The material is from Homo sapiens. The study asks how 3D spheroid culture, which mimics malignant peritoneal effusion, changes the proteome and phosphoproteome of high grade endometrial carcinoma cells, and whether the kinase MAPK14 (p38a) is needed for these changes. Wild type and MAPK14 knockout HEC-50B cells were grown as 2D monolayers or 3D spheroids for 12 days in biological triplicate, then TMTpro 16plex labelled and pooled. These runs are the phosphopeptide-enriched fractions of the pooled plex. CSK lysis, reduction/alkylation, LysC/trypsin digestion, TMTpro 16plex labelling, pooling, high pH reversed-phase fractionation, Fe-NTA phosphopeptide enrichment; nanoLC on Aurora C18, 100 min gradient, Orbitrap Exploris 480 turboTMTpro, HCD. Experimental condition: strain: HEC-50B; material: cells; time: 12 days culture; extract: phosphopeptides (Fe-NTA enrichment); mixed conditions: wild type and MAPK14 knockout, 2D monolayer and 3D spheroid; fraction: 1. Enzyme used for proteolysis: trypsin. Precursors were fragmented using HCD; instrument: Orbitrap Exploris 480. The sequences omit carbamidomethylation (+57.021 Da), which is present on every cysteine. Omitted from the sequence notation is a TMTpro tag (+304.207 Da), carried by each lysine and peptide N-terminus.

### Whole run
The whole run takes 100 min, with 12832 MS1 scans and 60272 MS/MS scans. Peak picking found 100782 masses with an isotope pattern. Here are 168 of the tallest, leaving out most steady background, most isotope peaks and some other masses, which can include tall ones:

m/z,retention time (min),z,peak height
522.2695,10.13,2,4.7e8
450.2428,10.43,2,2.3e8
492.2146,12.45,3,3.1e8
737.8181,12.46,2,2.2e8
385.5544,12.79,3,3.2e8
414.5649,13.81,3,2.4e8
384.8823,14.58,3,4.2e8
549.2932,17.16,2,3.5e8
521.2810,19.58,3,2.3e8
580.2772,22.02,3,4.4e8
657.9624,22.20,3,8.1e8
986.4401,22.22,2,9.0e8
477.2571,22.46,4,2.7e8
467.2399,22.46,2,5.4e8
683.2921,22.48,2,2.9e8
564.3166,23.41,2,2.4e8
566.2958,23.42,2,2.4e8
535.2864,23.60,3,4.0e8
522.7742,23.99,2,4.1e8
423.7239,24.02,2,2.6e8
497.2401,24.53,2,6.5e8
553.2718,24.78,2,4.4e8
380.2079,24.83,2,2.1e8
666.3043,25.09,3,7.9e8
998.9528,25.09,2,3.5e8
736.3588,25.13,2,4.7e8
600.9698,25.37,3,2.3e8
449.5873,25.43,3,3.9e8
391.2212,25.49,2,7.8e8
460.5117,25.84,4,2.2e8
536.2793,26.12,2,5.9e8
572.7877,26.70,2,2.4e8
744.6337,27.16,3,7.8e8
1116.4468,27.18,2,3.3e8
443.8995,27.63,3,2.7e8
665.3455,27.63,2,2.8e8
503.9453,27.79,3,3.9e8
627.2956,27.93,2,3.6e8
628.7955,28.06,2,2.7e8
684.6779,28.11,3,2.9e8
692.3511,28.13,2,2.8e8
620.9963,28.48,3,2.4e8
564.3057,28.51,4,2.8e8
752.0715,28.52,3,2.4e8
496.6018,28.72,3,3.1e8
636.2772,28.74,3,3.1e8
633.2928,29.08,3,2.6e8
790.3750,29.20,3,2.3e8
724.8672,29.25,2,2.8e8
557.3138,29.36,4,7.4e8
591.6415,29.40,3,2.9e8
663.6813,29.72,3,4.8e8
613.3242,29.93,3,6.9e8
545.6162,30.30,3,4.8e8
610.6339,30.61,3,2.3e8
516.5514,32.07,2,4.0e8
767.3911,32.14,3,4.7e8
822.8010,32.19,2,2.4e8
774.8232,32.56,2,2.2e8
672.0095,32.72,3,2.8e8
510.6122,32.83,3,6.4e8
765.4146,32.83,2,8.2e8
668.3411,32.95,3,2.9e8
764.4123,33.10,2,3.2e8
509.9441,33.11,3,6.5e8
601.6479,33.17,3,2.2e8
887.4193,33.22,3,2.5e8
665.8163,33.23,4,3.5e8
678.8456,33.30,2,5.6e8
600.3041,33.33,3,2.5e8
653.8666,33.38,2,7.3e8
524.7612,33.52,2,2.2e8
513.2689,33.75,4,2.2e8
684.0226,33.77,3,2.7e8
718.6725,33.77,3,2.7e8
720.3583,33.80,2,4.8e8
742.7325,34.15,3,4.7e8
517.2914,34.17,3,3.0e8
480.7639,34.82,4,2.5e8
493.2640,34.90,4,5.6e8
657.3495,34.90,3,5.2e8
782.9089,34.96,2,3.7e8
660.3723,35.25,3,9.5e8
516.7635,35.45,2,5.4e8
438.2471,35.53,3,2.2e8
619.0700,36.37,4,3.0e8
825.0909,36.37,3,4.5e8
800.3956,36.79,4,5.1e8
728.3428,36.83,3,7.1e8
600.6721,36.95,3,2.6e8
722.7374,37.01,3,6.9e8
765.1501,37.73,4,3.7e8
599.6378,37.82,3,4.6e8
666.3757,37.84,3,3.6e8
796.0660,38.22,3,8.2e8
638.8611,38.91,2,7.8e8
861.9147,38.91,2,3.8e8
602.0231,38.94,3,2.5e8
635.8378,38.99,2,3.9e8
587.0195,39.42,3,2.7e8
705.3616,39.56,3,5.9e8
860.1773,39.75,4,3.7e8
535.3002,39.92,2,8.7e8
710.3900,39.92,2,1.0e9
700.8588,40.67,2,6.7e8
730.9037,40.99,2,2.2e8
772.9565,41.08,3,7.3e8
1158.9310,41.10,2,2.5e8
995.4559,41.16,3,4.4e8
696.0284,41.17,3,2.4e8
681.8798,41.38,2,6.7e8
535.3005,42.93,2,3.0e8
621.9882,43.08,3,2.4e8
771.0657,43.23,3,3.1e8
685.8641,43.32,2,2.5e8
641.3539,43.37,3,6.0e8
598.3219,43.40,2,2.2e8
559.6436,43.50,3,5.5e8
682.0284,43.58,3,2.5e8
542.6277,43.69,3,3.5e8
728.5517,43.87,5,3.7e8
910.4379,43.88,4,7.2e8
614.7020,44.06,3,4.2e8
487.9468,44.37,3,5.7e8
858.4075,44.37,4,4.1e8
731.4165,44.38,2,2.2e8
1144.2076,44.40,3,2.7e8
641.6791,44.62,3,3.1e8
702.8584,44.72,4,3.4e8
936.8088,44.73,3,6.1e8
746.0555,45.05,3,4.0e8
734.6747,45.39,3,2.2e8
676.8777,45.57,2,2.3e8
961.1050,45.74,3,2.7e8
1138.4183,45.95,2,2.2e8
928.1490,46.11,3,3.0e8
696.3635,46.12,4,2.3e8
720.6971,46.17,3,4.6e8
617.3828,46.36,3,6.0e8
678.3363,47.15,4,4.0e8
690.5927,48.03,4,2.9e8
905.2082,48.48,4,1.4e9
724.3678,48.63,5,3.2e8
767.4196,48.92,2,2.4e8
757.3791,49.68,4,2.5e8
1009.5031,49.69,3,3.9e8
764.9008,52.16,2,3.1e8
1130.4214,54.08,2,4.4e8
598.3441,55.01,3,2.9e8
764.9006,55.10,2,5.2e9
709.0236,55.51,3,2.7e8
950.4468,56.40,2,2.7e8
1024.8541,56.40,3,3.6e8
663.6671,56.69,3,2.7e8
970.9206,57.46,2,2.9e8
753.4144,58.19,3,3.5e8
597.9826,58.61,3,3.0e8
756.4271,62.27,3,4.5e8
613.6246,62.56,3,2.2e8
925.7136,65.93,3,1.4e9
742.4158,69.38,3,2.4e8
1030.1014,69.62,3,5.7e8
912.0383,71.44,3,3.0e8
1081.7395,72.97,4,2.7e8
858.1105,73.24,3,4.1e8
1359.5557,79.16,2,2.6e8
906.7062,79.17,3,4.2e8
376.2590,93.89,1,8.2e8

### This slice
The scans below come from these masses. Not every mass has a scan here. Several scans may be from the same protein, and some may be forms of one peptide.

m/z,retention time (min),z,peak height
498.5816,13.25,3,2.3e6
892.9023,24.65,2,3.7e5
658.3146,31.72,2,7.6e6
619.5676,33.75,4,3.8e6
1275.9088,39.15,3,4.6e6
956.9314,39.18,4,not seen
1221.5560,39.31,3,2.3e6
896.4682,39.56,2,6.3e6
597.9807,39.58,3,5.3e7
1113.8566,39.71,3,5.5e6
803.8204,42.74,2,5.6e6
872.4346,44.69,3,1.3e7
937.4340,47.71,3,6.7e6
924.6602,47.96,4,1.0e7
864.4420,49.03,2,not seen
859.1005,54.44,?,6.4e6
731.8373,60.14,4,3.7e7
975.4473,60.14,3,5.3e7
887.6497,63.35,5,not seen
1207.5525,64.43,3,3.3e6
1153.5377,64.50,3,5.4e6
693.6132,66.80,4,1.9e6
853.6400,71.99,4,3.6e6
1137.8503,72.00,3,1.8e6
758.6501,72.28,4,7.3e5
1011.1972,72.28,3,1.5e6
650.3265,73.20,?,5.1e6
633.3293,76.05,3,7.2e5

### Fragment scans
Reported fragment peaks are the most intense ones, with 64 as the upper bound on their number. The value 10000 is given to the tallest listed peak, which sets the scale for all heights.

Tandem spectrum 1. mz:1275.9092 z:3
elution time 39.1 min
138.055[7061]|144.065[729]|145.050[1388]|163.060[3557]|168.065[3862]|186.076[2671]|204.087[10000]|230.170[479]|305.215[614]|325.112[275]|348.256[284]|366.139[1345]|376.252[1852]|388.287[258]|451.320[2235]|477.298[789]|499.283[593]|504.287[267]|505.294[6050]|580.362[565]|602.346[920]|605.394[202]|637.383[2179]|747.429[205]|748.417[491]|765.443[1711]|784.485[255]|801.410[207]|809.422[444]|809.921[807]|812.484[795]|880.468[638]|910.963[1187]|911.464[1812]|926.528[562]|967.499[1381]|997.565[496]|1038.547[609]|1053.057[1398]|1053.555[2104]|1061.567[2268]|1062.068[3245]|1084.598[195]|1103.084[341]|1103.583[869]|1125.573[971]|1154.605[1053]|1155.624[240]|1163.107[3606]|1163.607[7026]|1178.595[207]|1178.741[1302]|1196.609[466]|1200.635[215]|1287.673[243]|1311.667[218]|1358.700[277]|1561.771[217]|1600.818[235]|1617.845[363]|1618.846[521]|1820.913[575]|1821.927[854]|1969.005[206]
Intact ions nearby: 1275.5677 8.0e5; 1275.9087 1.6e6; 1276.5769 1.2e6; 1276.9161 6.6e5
Annotation:
- 451.320: y1
- 580.362: y2
- 637.383: y3
- 765.443: y4
- 880.468: y5
- 967.499: y6
- 1038.547: y7
- 1125.573: y8
- 1196.609: y9
- 1617.845: y13
- 809.422: y13++
- 376.252: b1
- 505.294: b2
- 602.346: b3
- 812.484: b5
- 926.528: b6
- 997.565: b7
- 1084.598: b8
- 1155.624: b9
- 747.429: y4-H2O
- 748.417: y4-NH3
- 1178.595: y9-H2O
- 1600.818: y13-NH3
- 348.256: a1
- 477.298: a2
- 784.485: a5
- 138.055: oxonium HexNAc fragment
- 144.065: oxonium HexNAc fragment
- 168.065: oxonium HexNAc-2H2O
- 186.076: oxonium HexNAc-H2O
- 204.087: oxonium HexNAc
- 366.139: oxonium HexHexNAc
- 1061.567: Y0++
- 1163.107: Y1++
- 305.215: whole tag
- 809.921: y13++ 13C
- 1062.068: Y0++ 13C
- 1163.607: Y1++ 13C
- 1618.846: y13 13C
First choice: AEPPLN(+1702.58)ASASDQGEK via the M+1 peak
Estimated confidence: strong
Source protein: Hypoxia up-regulated protein 1 (HYOU1, Q9Y4L1)

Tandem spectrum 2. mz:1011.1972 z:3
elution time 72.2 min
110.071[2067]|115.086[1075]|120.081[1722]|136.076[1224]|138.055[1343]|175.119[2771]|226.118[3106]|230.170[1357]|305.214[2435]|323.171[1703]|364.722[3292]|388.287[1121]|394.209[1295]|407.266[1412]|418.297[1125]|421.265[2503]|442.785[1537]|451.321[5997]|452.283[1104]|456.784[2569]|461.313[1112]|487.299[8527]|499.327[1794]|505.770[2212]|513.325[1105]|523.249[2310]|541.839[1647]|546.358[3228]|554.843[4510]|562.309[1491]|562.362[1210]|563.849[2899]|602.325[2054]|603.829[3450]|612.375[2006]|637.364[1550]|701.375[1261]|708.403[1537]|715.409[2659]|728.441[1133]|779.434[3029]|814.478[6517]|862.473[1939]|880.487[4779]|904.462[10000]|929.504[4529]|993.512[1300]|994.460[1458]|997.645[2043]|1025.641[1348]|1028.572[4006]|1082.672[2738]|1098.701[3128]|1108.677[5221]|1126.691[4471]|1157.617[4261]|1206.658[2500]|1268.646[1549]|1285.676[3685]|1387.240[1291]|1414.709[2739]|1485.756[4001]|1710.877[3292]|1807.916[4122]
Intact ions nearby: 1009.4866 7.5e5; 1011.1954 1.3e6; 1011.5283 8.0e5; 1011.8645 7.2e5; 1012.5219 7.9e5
Annotation:
- 175.119: y1
- 487.299: y4
- 602.325: y5
- 715.409: y6
- 814.478: y7
- 929.504: y8
- 1028.572: y9
- 1157.617: y10
- 1285.676: y11
- 1414.709: y12
- 1485.756: y13
- 1710.877: y15
- 1807.916: y16
- 904.462: y16++
- 461.313: b1
- 562.362: b2
- 505.770: b6++
- 562.309: b7++
- 1268.646: y11-NH3
- 728.441: b4-H3PO4
- 364.722: b4-H3PO4++
- 421.265: b5-H3PO4++
- 993.512: b6-NH3
- 456.784: b6-H3PO4++
- 1025.641: b7-H3PO4
- 513.325: b7-H3PO4++
- 1126.691: b8-H3PO4
- 1206.658: b8-H2O
- 563.849: b8-H3PO4++
- 603.829: b8-H2O++
- 612.375: b9-H3PO4++
- 701.375: b10-NH3++
- 226.118: internal-PQ
- 323.171: internal-PPQ
- 394.209: internal-PPQA
- 523.249: internal-PPQAE
- 305.214: whole tag
First choice: RTPS(+79.97)LALTPPQAEQEVDVLDVNVR
Estimated confidence: strong
Source protein: Neurogenic locus notch homolog protein 2 (NOTCH2, Q04721)

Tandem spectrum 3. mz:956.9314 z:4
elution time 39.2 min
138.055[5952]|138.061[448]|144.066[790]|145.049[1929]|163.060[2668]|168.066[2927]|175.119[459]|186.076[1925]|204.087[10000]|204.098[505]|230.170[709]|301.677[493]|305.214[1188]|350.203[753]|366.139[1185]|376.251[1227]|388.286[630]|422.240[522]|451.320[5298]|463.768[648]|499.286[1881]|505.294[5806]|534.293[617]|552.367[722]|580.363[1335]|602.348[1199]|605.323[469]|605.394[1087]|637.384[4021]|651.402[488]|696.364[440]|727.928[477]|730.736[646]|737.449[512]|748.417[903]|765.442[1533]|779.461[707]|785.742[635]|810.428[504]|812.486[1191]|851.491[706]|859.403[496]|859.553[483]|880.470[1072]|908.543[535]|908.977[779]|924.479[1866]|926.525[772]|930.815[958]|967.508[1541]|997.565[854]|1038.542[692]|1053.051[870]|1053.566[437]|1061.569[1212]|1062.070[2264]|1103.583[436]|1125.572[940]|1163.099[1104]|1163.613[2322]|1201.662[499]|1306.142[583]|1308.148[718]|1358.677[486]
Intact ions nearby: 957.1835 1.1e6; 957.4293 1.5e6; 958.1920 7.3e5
Annotation:
- 451.320: y1
- 580.363: y2
- 637.384: y3
- 765.442: y4
- 880.470: y5
- 967.508: y6
- 1038.542: y7
- 1125.572: y8
- 376.251: b1
- 505.294: b2
- 602.348: b3
- 812.486: b5
- 926.525: b6
- 997.565: b7
- 748.417: y4-NH3
- 138.055: oxonium HexNAc fragment
- 144.066: oxonium HexNAc fragment
- 168.066: oxonium HexNAc-2H2O
- 186.076: oxonium HexNAc-H2O
- 204.087: oxonium HexNAc
- 366.139: oxonium HexHexNAc
- 1061.569: Y0++
- 1163.099: Y1++
- 422.240: internal-PPLN
- 305.214: whole tag
- 1062.070: Y0++ 13C
First choice: AEPPLN(+1702.58)ASASDQGEK
Estimated confidence: strong
Source protein: Hypoxia up-regulated protein 1 (HYOU1, Q9Y4L1)

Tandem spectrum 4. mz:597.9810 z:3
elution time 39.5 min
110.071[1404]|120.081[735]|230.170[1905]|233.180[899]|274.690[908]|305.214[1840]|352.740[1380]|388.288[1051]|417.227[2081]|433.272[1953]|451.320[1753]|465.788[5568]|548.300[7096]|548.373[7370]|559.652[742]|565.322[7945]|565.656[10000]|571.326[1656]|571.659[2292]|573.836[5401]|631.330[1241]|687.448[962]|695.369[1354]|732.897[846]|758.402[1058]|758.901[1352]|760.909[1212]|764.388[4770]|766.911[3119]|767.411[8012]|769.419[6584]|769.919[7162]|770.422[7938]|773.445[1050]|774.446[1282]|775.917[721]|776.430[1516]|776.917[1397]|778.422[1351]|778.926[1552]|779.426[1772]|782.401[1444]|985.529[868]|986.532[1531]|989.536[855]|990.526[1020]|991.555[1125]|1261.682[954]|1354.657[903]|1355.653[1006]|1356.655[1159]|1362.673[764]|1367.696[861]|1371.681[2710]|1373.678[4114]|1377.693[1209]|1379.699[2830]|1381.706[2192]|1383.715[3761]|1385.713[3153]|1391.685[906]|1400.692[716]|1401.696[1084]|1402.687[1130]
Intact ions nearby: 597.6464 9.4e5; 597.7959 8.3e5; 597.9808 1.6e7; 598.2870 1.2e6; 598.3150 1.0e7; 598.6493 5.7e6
Annotation:
- 451.320: y1
- 548.373: y2
- 274.690: y2++
- 352.740: y3++
- 465.788: y5++
- 433.272: b1
- 548.300: b2
- 695.369: b3
- 687.448: y3-NH3
- 573.836: y7-H3PO4++
- 1261.682: y8-H3PO4
- 764.388: b4-H3PO4
- 565.322: precursor-H3PO4+++
- 120.081: immonium F
- 305.214: whole tag
- 565.656: precursor-H3PO4+++ 13C
First choice: QDFS(+79.97)PERPK
Estimated confidence: very strong
Source protein: Actin remodeling regulator NHS (NHS, Q6T4R5)

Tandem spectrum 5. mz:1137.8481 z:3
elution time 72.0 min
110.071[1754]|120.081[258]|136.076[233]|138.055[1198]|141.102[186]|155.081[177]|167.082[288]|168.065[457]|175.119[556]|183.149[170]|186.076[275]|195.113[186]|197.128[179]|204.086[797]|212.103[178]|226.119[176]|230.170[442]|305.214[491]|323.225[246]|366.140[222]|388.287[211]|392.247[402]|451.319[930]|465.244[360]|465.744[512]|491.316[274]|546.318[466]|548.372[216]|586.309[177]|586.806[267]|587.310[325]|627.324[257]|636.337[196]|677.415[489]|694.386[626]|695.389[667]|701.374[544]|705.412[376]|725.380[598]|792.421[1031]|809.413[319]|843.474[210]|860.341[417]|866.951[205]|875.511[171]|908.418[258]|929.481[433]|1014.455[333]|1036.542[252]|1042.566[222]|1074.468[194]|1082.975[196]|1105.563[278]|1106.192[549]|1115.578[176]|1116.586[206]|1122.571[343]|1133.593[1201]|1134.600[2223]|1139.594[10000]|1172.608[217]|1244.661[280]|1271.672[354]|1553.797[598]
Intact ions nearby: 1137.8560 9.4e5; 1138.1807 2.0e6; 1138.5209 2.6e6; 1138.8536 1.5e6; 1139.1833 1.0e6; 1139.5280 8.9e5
Annotation:
- 175.119: y1
- 694.386: y6
- 809.413: y7
- 1036.542: y9
- 1133.593: y10
- 392.247: b1
- 491.316: b2
- 792.421: b4
- 929.481: b5
- 465.244: b5++
- 1042.566: b6
- 586.309: b7++
- 1115.578: y10-H2O
- 110.071: immonium H
- 120.081: immonium F
- 305.214: whole tag
- 1116.586: y10-H2O 13C
First choice: SVWDHIEVS(+79.97)DDEDETHPNIDTASLFR
Estimated confidence: weak
Not ruled out: SVWDHIEVSDDEDET(+79.97)HPNIDTASLFR - weak
The fragments leave the site open.
Source protein: Hsp90 co-chaperone Cdc37 (CDC37, Q16543)

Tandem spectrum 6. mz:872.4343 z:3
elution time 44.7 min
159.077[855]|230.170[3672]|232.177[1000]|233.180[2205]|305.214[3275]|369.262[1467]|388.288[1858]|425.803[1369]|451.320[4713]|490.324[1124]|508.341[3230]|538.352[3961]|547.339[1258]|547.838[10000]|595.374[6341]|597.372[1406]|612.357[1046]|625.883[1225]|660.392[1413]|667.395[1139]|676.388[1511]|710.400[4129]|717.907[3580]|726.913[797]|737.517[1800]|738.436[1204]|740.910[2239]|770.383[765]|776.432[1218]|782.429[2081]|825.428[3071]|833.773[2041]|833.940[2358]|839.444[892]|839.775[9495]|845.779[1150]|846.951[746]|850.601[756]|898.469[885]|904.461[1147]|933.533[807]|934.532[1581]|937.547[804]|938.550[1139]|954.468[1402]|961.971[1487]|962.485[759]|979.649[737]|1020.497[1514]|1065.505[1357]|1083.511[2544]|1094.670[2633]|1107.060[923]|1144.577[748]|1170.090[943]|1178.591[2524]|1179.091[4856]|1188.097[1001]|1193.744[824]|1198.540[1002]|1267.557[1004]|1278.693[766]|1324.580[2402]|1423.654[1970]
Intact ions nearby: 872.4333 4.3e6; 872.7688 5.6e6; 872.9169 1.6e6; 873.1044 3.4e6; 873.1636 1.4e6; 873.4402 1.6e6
Annotation:
- 451.320: y1
- 508.341: y2
- 595.374: y3
- 710.400: y4
- 825.428: y5
- 954.468: y6
- 1083.511: y7
- 1198.540: y8
- 737.517: b1
- 369.262: b1++
- 850.601: b2
- 425.803: b2++
- 979.649: b3
- 490.324: b3++
- 1094.670: b4
- 547.838: b4++
- 1193.744: b5
- 597.372: b5++
- 625.883: b6++
- 1065.505: y7-H2O
- 1267.557: y9-H3PO4
- 1324.580: y10-H3PO4
- 1423.654: y11-H3PO4
- 660.392: b7-H3PO4++
- 717.907: b8-H3PO4++
- 782.429: b9-H3PO4++
- 846.951: b10-H3PO4++
- 904.461: b11-H3PO4++
- 961.971: b12-H3PO4++
- 839.775: precursor-H3PO4+++
- 305.214: whole tag
First choice: KIEDVGS(+79.97)DEEDDSGK
Estimated confidence: very strong
Source protein: Heat shock protein HSP 90-beta (HSP90AB1, P08238) (or a close relative)

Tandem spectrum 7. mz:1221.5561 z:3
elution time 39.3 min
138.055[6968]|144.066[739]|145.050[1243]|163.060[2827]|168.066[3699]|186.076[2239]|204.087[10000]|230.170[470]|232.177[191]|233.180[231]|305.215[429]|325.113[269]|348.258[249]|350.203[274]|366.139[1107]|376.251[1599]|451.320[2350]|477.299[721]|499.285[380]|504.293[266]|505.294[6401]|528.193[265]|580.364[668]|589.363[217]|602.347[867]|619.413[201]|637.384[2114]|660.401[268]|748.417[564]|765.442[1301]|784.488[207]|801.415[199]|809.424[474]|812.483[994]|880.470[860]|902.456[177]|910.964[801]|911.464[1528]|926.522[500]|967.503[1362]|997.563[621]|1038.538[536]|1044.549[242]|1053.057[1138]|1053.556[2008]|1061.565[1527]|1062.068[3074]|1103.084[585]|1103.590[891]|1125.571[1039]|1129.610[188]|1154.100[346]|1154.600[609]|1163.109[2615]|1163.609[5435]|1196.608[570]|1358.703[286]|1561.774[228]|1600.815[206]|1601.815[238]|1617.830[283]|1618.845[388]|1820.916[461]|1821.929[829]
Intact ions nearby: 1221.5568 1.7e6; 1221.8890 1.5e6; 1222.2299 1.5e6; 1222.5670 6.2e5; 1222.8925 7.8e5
Annotation:
- 451.320: y1
- 580.364: y2
- 637.384: y3
- 765.442: y4
- 880.470: y5
- 967.503: y6
- 1038.538: y7
- 1125.571: y8
- 1196.608: y9
- 1617.830: y13
- 809.424: y13++
- 376.251: b1
- 505.294: b2
- 602.347: b3
- 812.483: b5
- 926.522: b6
- 997.563: b7
- 748.417: y4-NH3
- 1600.815: y13-NH3
- 348.258: a1
- 477.299: a2
- 784.488: a5
- 138.055: oxonium HexNAc fragment
- 144.066: oxonium HexNAc fragment
- 168.066: oxonium HexNAc-2H2O
- 186.076: oxonium HexNAc-H2O
- 204.087: oxonium HexNAc
- 366.139: oxonium HexHexNAc
- 528.193: oxonium Hex2HexNAc
- 1061.565: Y0++
- 1163.109: Y1++
- 305.215: whole tag
- 1062.068: Y0++ 13C
- 1163.609: Y1++ 13C
- 1601.815: y13-NH3 13C
- 1618.845: y13 13C
First choice: AEPPLN(+1540.53)ASASDQGEK
Estimated confidence: strong
Source protein: Hypoxia up-regulated protein 1 (HYOU1, Q9Y4L1)

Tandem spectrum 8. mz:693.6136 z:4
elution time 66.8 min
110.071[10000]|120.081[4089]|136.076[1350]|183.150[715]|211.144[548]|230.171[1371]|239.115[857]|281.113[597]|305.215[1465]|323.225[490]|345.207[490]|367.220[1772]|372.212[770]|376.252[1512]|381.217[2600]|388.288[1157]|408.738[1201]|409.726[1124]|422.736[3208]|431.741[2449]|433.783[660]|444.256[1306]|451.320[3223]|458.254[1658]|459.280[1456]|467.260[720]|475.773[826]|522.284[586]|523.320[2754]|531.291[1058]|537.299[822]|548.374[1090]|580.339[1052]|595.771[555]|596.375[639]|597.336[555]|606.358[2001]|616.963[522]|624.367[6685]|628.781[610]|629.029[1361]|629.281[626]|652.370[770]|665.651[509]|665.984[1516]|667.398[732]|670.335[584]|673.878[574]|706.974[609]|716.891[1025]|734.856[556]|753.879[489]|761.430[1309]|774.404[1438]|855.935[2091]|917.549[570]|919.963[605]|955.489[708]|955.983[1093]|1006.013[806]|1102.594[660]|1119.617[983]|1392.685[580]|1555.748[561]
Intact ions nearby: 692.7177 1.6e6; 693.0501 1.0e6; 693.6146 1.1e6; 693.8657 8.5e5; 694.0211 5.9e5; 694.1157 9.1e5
Annotation:
- 451.320: y1
- 917.549: y4
- 459.280: y4++
- 1119.617: y6
- 652.370: y8++
- 716.891: y9++
- 774.404: y10++
- 855.935: y11++
- 919.963: y12++
- 955.489: y13++
- 1006.013: y14++
- 376.252: b1
- 523.320: b2
- 624.367: b3
- 761.430: b4
- 381.217: b4++
- 431.741: b5++
- 467.260: b6++
- 531.291: b7++
- 670.335: b9++
- 734.856: b10++
- 1102.594: y6-NH3
- 606.358: b3-H2O
- 372.212: b4-H2O++
- 422.736: b5-H2O++
- 458.254: b6-H2O++
- 522.284: b7-H2O++
- 596.375: a3
- 239.115: internal-TH
- 110.071: immonium H
- 120.081: immonium F
- 136.076: immonium Y
- 305.215: whole tag
- 955.983: y13++ 13C
First choice: AFTHTAQYDEAISDYFRK
Estimated confidence: very strong
Source protein: Bifunctional purine biosynthesis protein ATIC (ATIC, P31939)

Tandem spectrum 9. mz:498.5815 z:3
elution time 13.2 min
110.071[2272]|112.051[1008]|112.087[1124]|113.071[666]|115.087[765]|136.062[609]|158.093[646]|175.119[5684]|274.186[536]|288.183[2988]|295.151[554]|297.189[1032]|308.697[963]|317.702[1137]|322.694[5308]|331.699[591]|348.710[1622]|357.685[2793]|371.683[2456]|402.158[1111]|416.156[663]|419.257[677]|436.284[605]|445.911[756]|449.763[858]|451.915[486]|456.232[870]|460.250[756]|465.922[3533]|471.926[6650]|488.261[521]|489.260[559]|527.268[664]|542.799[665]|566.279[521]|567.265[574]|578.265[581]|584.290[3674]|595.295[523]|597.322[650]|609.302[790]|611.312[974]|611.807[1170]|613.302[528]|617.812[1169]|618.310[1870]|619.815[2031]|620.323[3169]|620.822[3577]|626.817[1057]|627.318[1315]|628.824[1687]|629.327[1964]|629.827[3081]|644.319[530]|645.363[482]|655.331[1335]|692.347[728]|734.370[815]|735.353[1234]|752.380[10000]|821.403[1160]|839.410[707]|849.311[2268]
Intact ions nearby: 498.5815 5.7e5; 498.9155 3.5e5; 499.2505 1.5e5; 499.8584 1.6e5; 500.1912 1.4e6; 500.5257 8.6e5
Annotation:
- 175.119: y1
- 456.232: y4
- 527.268: y5
- 584.290: y6
- 655.331: y7
- 752.380: y8
- 419.257: b2
- 288.183: b3++
- 371.683: b4++
- 839.410: b5
- 158.093: y1-NH3
- 295.151: y2-NH3
- 566.279: y6-H2O
- 567.265: y6-NH3
- 734.370: y8-H2O
- 735.353: y8-NH3
- 489.260: y10-H3PO4++
- 322.694: b4-H3PO4++
- 821.403: b5-H2O
- 542.799: b10-H3PO4++
- 465.922: precursor-H3PO4+++
- 110.071: immonium H
- 112.087: immonium R-NH3
First choice: GGRS(+79.97)PAGASGHR
Estimated confidence: very strong
Source protein: Intracellular hyaluronan-binding protein 4 (HABP4, Q5JVS0)

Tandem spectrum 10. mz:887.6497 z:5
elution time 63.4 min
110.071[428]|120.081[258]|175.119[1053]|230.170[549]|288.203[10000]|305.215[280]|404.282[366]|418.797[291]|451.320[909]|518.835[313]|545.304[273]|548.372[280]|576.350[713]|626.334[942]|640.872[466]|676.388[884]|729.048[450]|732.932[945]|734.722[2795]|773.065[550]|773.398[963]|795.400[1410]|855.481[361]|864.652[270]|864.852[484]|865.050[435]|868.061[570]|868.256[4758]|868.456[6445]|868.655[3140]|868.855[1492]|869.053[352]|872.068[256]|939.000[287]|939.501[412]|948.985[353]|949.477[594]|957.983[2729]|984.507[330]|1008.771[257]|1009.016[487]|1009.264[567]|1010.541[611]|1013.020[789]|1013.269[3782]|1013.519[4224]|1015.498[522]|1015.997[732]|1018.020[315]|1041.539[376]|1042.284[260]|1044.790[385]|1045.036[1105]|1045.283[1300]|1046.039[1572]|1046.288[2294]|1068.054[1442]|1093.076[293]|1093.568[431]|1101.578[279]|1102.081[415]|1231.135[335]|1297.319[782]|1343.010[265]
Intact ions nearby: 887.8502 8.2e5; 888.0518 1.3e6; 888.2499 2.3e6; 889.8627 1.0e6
Annotation:
- 175.119: y1
- 288.203: y2
- 545.304: y5
- 939.000: y15++
- 626.334: y15+++
- 1101.578: y18++
- 734.722: y18+++
- 773.065: y19+++
- 404.282: b1
- 418.797: b2++
- 518.835: b4++
- 576.350: b5++
- 640.872: b6++
- 676.388: b7++
- 732.932: b8++
- 1297.319: b27+++
- 1093.076: y18-NH3++
- 1010.541: b13-H3PO4++
- 1068.054: b14-H3PO4++
- 868.061: precursor-H3PO4^5
- 110.071: immonium H
- 305.215: whole tag
- 773.398: y19+++ 13C
- 939.501: y15++ 13C
- 1093.568: y18-NH3++ 13C
- 1102.081: y18++ 13C
First choice: VKAEDEALLS(+79.97)EEDDPIDRRPWTQQHLEAADIR
Estimated confidence: strong
Source protein: Neurogenic locus notch homolog protein 2 (NOTCH2, Q04721)

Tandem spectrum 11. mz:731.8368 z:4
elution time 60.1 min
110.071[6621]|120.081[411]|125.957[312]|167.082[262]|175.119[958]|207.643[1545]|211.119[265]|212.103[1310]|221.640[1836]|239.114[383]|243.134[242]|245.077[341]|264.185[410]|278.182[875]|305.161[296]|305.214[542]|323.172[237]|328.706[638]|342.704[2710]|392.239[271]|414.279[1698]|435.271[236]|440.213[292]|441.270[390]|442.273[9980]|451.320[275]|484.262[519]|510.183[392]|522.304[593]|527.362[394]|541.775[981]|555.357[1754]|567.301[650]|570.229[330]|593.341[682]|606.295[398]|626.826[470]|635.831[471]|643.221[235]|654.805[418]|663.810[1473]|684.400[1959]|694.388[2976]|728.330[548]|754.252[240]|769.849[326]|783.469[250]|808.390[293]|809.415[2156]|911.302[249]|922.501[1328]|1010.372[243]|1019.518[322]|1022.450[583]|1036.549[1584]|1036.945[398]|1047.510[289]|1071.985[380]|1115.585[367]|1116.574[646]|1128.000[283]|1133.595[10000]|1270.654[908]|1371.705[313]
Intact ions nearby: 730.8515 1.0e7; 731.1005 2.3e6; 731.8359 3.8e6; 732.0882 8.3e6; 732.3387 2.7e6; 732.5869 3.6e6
Annotation:
- 175.119: y1
- 435.271: y3
- 522.304: y4
- 593.341: y5
- 694.388: y6
- 809.415: y7
- 922.501: y8
- 1036.549: y9
- 1133.595: y10
- 567.301: y10++
- 1270.654: y11
- 635.831: y11++
- 1371.705: y12
- 808.390: y14++
- 442.273: b1
- 221.640: b1++
- 555.357: b2
- 278.182: b2++
- 684.400: b3
- 342.704: b3++
- 783.469: b4
- 392.239: b4++
- 305.161: y2-NH3
- 1019.518: y9-NH3
- 1115.585: y10-H2O
- 1116.574: y10-NH3
- 626.826: y11-H2O++
- 1022.450: y18-H3PO4++
- 1071.985: y19-H3PO4++
- 484.262: b6-H3PO4++
- 541.775: b7-H3PO4++
- 606.295: b8-H3PO4++
- 663.810: b9-H3PO4++
- 728.330: b10-H3PO4++
- 414.279: a1
- 527.362: a2
- 211.119: internal-TH-CO
- 212.103: internal-PN
- 239.114: internal-TH
- 243.134: internal-IE
- 245.077: internal-DE
- 440.213: internal-PNID
- 110.071: immonium H
- 120.081: immonium F
- 305.214: whole tag
First choice: HIEVS(+79.97)DDEDETHPNIDTASLFR
Estimated confidence: very strong
Source protein: Hsp90 co-chaperone Cdc37 (CDC37, Q16543)

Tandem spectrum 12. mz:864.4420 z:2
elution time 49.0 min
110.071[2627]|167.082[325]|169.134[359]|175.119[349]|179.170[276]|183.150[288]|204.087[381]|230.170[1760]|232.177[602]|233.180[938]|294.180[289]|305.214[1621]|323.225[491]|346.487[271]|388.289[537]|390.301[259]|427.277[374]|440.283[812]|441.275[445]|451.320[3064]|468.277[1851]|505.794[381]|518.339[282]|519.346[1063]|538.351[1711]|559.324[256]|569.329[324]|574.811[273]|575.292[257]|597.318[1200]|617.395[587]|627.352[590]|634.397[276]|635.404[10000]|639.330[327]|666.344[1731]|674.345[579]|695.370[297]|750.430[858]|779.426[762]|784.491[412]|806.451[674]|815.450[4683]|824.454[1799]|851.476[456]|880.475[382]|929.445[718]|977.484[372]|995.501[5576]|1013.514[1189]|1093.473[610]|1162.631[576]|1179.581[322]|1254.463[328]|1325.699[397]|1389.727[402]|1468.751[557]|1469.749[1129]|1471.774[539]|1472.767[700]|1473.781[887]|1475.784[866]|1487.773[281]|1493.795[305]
Annotation:
- 451.320: y1
- 538.351: y2
- 635.404: y3
- 750.430: y4
- 851.476: y5
- 468.277: b1
- 597.318: b2
- 1093.473: b6
- 617.395: y3-H2O
- 1162.631: y8-H3PO4
- 666.344: b3-H3PO4
- 779.426: b4-H3PO4
- 880.475: b5-H3PO4
- 995.501: b6-H3PO4
- 1179.581: b8-H3PO4
- 440.283: a1
- 569.329: a2
- 815.450: precursor-H3PO4++
- 305.214: whole tag
First choice: YES(+79.97)LTDPSK
Estimated confidence: very strong
Source protein: Heat shock protein HSP 90-beta (HSP90AB1, P08238) (or a close relative)

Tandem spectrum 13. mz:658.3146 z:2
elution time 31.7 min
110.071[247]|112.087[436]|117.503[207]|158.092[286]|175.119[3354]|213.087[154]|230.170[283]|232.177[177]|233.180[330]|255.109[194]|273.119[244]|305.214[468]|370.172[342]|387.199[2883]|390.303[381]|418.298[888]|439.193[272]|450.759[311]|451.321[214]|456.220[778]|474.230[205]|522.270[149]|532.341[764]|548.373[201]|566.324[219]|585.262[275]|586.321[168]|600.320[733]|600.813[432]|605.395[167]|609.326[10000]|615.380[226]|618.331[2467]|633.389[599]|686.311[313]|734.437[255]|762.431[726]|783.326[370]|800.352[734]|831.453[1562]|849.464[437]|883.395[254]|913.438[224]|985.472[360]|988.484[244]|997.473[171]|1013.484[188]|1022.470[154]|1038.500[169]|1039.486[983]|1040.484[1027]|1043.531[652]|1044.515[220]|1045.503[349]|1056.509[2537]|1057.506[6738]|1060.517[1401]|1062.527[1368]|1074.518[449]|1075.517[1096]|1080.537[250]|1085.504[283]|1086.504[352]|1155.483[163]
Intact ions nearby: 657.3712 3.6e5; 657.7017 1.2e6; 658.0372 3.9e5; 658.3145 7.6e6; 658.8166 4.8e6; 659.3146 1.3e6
Annotation:
- 175.119: y1
- 387.199: y3
- 418.298: b1
- 532.341: b2
- 633.389: b3
- 762.431: b4
- 158.092: y1-NH3
- 273.119: y2-NH3
- 370.172: y3-NH3
- 456.220: y4-H3PO4
- 585.262: y5-H3PO4
- 686.311: y6-H3PO4
- 800.352: y7-H3PO4
- 615.380: b3-H2O
- 831.453: b5-H3PO4
- 1043.531: b7-H3PO4
- 390.303: a1
- 605.395: a3
- 734.437: a4
- 609.326: precursor-H3PO4++
- 213.087: internal-PD
- 112.087: immonium R-NH3
- 305.214: whole tag
First choice: LNTES(+79.97)PDR
Estimated confidence: very strong
Source protein: Isoform 2 of Epithelial-stromal interaction protein 1 (EPSTI1, Q96J88-2) (or a close relative)

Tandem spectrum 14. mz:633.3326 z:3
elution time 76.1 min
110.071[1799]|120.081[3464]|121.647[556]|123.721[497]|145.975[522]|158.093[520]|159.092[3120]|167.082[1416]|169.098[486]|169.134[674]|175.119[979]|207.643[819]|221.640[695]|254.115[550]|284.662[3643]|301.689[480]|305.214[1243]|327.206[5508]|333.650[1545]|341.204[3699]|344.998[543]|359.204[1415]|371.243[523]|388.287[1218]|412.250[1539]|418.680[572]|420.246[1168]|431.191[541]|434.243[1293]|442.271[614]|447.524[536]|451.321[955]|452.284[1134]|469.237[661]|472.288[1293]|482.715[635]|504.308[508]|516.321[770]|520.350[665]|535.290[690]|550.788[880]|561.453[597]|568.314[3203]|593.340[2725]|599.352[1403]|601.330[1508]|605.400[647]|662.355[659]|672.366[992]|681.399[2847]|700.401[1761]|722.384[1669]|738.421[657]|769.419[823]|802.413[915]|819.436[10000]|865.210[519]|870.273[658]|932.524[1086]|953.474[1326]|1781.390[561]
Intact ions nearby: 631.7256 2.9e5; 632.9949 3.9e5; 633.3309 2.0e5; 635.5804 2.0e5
Annotation:
- 175.119: y1
- 593.340: y5
- 722.384: y6
- 819.436: y7
- 932.524: y8
- 442.271: b1
- 221.640: b1++
- 333.650: b3++
- 158.093: y1-NH3
- 371.243: y3-H2O
- 802.413: y7-NH3
- 568.314: b3-H3PO4
- 284.662: b3-H3PO4++
- 681.399: b4-H3PO4
- 341.204: b4-H3PO4++
- 434.243: b5-H3PO4++
- 431.191: internal-PEGF
- 110.071: immonium H
- 120.081: immonium F
- 159.092: immonium W
- 305.214: whole tag
First choice: HGS(+79.97)LWLPEGFTLR via the M+1 peak
Estimated confidence: very strong
Source protein: Neurogenic locus notch homolog protein 2 (NOTCH2, Q04721)

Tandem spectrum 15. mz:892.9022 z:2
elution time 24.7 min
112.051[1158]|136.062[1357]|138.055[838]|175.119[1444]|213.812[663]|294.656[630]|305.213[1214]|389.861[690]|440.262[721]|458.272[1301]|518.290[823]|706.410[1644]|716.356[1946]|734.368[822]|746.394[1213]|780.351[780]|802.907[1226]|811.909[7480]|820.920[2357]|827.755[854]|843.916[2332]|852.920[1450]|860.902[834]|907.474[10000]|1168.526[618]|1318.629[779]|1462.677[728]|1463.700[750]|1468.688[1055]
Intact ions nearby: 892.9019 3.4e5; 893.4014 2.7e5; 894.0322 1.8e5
Annotation: no assignments
First choice: no reliable match

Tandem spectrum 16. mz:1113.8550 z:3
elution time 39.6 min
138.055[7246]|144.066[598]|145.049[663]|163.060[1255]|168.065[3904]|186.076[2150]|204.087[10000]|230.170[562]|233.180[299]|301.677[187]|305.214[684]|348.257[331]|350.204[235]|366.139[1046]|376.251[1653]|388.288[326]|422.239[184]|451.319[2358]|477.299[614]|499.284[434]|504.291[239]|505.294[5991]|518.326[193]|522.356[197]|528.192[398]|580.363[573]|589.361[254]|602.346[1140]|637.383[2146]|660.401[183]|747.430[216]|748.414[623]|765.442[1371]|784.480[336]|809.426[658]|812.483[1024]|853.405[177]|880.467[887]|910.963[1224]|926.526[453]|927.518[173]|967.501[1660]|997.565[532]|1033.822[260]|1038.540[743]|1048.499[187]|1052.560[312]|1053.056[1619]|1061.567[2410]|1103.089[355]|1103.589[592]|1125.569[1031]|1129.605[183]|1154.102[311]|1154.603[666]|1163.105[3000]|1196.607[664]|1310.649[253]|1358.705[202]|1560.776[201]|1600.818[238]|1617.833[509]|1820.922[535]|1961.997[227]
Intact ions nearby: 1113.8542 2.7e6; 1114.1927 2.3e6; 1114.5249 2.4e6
Annotation:
- 451.319: y1
- 580.363: y2
- 637.383: y3
- 765.442: y4
- 880.467: y5
- 967.501: y6
- 1038.540: y7
- 1125.569: y8
- 1196.607: y9
- 1310.649: y10
- 1617.833: y13
- 809.426: y13++
- 376.251: b1
- 505.294: b2
- 602.346: b3
- 812.483: b5
- 926.526: b6
- 997.565: b7
- 747.430: y4-H2O
- 748.414: y4-NH3
- 1600.818: y13-NH3
- 348.257: a1
- 477.299: a2
- 138.055: oxonium HexNAc fragment
- 144.066: oxonium HexNAc fragment
- 168.065: oxonium HexNAc-2H2O
- 186.076: oxonium HexNAc-H2O
- 204.087: oxonium HexNAc
- 366.139: oxonium HexHexNAc
- 528.192: oxonium Hex2HexNAc
- 1061.567: Y0++
- 1163.105: Y1++
- 422.239: internal-PPLN
- 305.214: whole tag
First choice: AEPPLN(+1216.42)ASASDQGEK via the M+1 peak
Estimated confidence: strong
Source protein: Hypoxia up-regulated protein 1 (HYOU1, Q9Y4L1)

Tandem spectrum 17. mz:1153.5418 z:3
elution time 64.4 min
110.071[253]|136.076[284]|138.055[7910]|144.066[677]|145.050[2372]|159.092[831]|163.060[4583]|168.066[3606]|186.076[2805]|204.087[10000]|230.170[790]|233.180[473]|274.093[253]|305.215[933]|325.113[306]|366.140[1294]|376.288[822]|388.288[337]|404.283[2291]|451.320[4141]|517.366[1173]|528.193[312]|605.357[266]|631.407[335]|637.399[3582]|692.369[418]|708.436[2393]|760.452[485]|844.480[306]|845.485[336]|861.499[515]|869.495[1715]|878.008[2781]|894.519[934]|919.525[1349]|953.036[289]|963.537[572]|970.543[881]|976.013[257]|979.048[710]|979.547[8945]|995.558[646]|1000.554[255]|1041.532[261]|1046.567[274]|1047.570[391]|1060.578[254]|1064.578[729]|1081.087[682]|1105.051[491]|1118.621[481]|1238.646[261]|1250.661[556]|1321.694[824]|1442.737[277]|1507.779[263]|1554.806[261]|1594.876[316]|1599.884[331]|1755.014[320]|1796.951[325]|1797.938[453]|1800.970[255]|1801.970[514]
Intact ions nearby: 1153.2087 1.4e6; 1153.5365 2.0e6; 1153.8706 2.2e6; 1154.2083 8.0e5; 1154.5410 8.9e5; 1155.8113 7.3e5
Annotation:
- 451.320: y1
- 637.399: y2
- 708.436: y3
- 894.519: y4
- 995.558: y5
- 1238.646: y7
- 404.283: b1
- 517.366: b2
- 631.407: b3
- 760.452: b4
- 861.499: b5
- 1047.570: b6
- 1118.621: b7
- 844.480: b5-NH3
- 376.288: a1
- 138.055: oxonium HexNAc fragment
- 144.066: oxonium HexNAc fragment
- 168.066: oxonium HexNAc-2H2O
- 186.076: oxonium HexNAc-H2O
- 204.087: oxonium HexNAc
- 366.140: oxonium HexHexNAc
- 528.193: oxonium Hex2HexNAc
- 878.008: Y0++
- 979.547: Y1++
- 1081.087: Y2++
- 1755.014: Y0
- 159.092: immonium W
- 305.215: whole tag
- 845.485: b5-NH3 13C
First choice: VIN(+1702.58)ETWAWK via the M+1 peak
Estimated confidence: strong
Source protein: Hypoxia up-regulated protein 1 (HYOU1, Q9Y4L1)

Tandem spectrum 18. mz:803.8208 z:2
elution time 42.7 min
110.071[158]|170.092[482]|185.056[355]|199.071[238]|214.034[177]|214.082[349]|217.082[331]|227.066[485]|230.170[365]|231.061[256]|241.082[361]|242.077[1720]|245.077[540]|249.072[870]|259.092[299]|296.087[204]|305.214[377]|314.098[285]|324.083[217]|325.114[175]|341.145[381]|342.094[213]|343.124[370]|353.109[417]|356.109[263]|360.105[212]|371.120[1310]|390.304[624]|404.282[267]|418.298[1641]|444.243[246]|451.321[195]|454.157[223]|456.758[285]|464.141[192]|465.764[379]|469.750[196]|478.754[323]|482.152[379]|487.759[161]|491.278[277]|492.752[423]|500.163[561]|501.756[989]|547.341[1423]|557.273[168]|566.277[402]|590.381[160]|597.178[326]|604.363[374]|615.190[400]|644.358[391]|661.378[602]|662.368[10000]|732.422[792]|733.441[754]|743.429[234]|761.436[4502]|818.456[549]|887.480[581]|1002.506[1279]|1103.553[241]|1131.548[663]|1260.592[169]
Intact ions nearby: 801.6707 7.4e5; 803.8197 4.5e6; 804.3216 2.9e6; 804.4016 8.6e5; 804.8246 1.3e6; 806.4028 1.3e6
Annotation:
- 249.072: y2
- 418.298: b1
- 547.341: b2
- 662.368: b3
- 761.436: b4
- 818.456: b5
- 231.061: y2-H2O
- 360.105: y3-H2O
- 644.358: b3-H2O
- 743.429: b4-H2O
- 887.480: b6-H3PO4
- 1002.506: b7-H3PO4
- 1131.548: b8-H3PO4
- 1260.592: b9-H3PO4
- 390.304: a1
- 733.441: a4
- 217.082: internal-ED-CO
- 227.066: internal-ED-H2O
- 241.082: internal-EE-H2O
- 245.077: internal-ED
- 259.092: internal-EE
- 305.214: whole tag
First choice: IEDVGS(+79.97)DEEDD
Estimated confidence: very strong
Source protein: Heat shock protein HSP 90-beta (HSP90AB1, P08238) (or a close relative)

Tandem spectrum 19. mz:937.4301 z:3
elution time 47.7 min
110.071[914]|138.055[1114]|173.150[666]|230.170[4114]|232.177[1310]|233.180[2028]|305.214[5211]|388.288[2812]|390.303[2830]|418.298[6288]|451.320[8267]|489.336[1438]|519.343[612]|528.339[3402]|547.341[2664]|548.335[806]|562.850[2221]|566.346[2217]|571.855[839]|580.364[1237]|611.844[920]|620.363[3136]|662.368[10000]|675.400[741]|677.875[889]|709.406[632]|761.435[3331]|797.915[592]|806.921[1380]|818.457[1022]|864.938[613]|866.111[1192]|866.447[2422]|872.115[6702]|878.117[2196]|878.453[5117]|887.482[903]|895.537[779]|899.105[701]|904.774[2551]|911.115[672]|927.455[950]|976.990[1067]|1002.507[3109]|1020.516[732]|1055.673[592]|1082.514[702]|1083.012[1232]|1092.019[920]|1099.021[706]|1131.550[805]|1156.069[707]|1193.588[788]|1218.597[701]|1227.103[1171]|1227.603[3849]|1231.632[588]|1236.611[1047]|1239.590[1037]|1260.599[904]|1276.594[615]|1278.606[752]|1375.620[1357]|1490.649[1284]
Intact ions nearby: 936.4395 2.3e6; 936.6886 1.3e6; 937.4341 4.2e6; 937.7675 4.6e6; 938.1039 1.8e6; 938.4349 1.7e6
Compared with scan 18, the neutral mass is about 1203.64 Da heavier. The peaks in common include that scan's b1, b2, b3, b4 and b5.
Annotation:
- 451.320: y1
- 566.346: y2
- 1055.673: y4
- 528.339: y4++
- 611.844: y5++
- 418.298: b1
- 547.341: b2
- 662.368: b3
- 761.435: b4
- 818.457: b5
- 548.335: y2-H2O
- 562.850: y5-H3PO4++
- 620.363: y6-H3PO4++
- 677.875: y7-H3PO4++
- 806.921: y9-H3PO4++
- 887.482: b6-H3PO4
- 1002.507: b7-H3PO4
- 1131.550: b8-H3PO4
- 1260.599: b9-H3PO4
- 1375.620: b10-H3PO4
- 1490.649: b11-H3PO4
- 390.303: a1
- 519.343: a2
- 904.774: precursor-H3PO4+++
- 305.214: whole tag
First choice: IEDVGS(+79.97)DEEDDS(+79.97)GKDK
Estimated confidence: very strong
Source protein: Heat shock protein HSP 90-beta (HSP90AB1, P08238) (or a close relative)

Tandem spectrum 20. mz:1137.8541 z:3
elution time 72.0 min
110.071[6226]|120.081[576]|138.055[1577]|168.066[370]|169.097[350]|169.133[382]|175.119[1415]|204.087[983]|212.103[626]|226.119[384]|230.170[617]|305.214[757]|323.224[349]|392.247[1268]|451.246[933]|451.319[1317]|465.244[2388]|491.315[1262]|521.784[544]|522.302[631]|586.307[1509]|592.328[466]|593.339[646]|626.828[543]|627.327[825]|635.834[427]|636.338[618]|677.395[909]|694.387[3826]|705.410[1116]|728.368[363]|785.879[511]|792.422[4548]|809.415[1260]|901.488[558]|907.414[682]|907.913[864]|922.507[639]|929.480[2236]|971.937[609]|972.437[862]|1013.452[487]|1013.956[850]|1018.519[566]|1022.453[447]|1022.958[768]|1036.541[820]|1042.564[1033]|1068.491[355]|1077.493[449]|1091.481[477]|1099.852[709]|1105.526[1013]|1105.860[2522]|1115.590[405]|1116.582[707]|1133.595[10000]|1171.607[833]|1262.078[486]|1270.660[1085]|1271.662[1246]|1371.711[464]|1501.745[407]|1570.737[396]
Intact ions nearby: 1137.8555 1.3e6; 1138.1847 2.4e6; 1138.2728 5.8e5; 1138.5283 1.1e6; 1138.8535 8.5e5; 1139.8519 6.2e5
Relative to scan 11, this peptide measures about 487.22 Da heavier. Shared peaks include scan 11's y4, y5, y6, y7, y8, y9, y10 and y12. Shifted by that mass, divided by the ion's charge: that scan's b1 to 929.480 (b5 here), b1++ to 465.244 (b5++ here), b2 to 1042.564 (b6 here), b2++ to 521.784 (b6++ here), b3 to 1171.607 (b7 here).
Annotation:
- 175.119: y1
- 522.302: y4
- 593.339: y5
- 694.387: y6
- 809.415: y7
- 922.507: y8
- 1036.541: y9
- 1133.595: y10
- 1371.711: y12
- 392.247: b1
- 491.315: b2
- 677.395: b3
- 792.422: b4
- 929.480: b5
- 465.244: b5++
- 1042.564: b6
- 521.784: b6++
- 1171.607: b7
- 586.307: b7++
- 1115.590: y10-H2O
- 907.414: b13-H3PO4++
- 971.937: b14-H3PO4++
- 1022.453: b15-H3PO4++
- 901.488: a5
- 212.103: internal-PN
- 110.071: immonium H
- 120.081: immonium F
- 305.214: whole tag
- 907.913: b13-H3PO4++ 13C
- 972.437: b14-H3PO4++ 13C
- 1022.958: b15-H3PO4++ 13C
First choice: SVWDHIEVS(+79.97)DDEDETHPNIDTASLFR
Estimated confidence: very strong
Source protein: Hsp90 co-chaperone Cdc37 (CDC37, Q16543)

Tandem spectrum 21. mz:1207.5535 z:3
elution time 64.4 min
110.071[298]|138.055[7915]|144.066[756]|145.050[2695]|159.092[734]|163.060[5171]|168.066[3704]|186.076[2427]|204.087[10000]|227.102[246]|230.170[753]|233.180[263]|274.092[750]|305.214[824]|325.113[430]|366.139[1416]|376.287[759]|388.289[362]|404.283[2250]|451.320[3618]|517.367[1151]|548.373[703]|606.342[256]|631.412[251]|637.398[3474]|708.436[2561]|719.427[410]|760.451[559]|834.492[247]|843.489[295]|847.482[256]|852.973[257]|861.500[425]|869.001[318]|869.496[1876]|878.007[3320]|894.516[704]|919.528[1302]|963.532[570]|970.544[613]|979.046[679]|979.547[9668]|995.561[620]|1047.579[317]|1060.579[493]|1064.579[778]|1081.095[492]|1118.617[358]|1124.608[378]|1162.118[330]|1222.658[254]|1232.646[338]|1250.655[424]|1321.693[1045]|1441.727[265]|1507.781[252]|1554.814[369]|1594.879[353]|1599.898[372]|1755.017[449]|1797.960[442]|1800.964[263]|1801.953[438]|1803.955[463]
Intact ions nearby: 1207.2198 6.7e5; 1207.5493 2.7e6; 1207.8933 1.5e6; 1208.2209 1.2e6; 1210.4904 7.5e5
Annotation:
- 451.320: y1
- 637.398: y2
- 708.436: y3
- 894.516: y4
- 995.561: y5
- 1124.608: y6
- 404.283: b1
- 517.367: b2
- 631.412: b3
- 760.451: b4
- 861.500: b5
- 1047.579: b6
- 1118.617: b7
- 843.489: b5-H2O
- 376.287: a1
- 138.055: oxonium HexNAc fragment
- 144.066: oxonium HexNAc fragment
- 168.066: oxonium HexNAc-2H2O
- 186.076: oxonium HexNAc-H2O
- 204.087: oxonium HexNAc
- 366.139: oxonium HexHexNAc
- 878.007: Y0++
- 979.547: Y1++
- 1081.095: Y2++
- 1162.118: Y3++
- 1755.017: Y0
- 159.092: immonium W
- 305.214: whole tag
First choice: VIN(+1864.63)ETWAWK via the M+1 peak
Estimated confidence: strong
Source protein: Hypoxia up-regulated protein 1 (HYOU1, Q9Y4L1)

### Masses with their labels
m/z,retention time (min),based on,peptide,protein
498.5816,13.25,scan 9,GGRS(+79.97)PAGASGHR,HABP4
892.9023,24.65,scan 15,unlabelled,-
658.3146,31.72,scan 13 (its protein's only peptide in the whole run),LNTES(+79.97)PDR,EPSTI1 (or a close relative) (rests on one peptide)
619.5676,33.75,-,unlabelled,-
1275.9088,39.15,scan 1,AEPPLN(+1702.58)ASASDQGEK via the M+1 peak,HYOU1
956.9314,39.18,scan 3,AEPPLN(+1702.58)ASASDQGEK,HYOU1
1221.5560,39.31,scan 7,AEPPLN(+1540.53)ASASDQGEK,HYOU1
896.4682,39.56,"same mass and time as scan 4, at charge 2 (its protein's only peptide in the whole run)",QDFS(+79.97)PERPK,NHS (rests on one peptide)
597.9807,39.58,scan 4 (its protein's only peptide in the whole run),QDFS(+79.97)PERPK,NHS (rests on one peptide)
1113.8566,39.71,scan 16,AEPPLN(+1216.42)ASASDQGEK via the M+1 peak,HYOU1
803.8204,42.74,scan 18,IEDVGS(+79.97)DEEDD,HSP90AB1 (or a close relative)
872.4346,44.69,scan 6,KIEDVGS(+79.97)DEEDDSGK,HSP90AB1 (or a close relative)
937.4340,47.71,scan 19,IEDVGS(+79.97)DEEDDS(+79.97)GKDK,HSP90AB1 (or a close relative)
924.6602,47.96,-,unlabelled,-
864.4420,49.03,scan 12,YES(+79.97)LTDPSK,HSP90AB1 (or a close relative)
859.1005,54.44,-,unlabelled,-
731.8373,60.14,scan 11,HIEVS(+79.97)DDEDETHPNIDTASLFR,CDC37
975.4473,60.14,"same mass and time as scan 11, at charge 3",HIEVS(+79.97)DDEDETHPNIDTASLFR,CDC37
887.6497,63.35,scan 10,VKAEDEALLS(+79.97)EEDDPIDRRPWTQQHLEAADIR,NOTCH2
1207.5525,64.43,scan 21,VIN(+1864.63)ETWAWK via the M+1 peak,HYOU1
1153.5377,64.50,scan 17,VIN(+1702.58)ETWAWK via the M+1 peak,HYOU1
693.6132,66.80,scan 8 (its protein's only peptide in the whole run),AFTHTAQYDEAISDYFRK,ATIC (rests on one peptide)
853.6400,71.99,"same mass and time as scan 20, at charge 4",SVWDHIEVS(+79.97)DDEDETHPNIDTASLFR,CDC37
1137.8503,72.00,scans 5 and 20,SVWDHIEVS(+79.97)DDEDETHPNIDTASLFR,CDC37
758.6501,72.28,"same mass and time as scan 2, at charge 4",RTPS(+79.97)LALTPPQAEQEVDVLDVNVR,NOTCH2
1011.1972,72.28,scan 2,RTPS(+79.97)LALTPPQAEQEVDVLDVNVR,NOTCH2
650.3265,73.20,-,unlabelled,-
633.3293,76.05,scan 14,HGS(+79.97)LWLPEGFTLR via the M+1 peak,NOTCH2

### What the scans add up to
- Scans 1, 3, 7, 16, 17 and 21: 2 peptides of Hypoxia up-regulated protein 1 (HYOU1, Q9Y4L1). These scans cover residues 860-868 and 926-940 of its 999 residues.
- Scans 2, 10 and 14: 3 peptides of Neurogenic locus notch homolog protein 2 (NOTCH2, Q04721). These scans cover residues 1706-1718 and 1769-1824 of its 2471 residues.
- Scans 5, 11 and 20: 2 peptides of Hsp90 co-chaperone Cdc37 (CDC37, Q16543). These scans cover residues 5-30 of its 378 residues.
- Scans 6, 12, 18 and 19: 4 peptides of Heat shock protein HSP 90-beta (HSP90AB1, P08238). These scans cover residues 56-64 and 249-265 of its 724 residues. Each could also come from a close relative.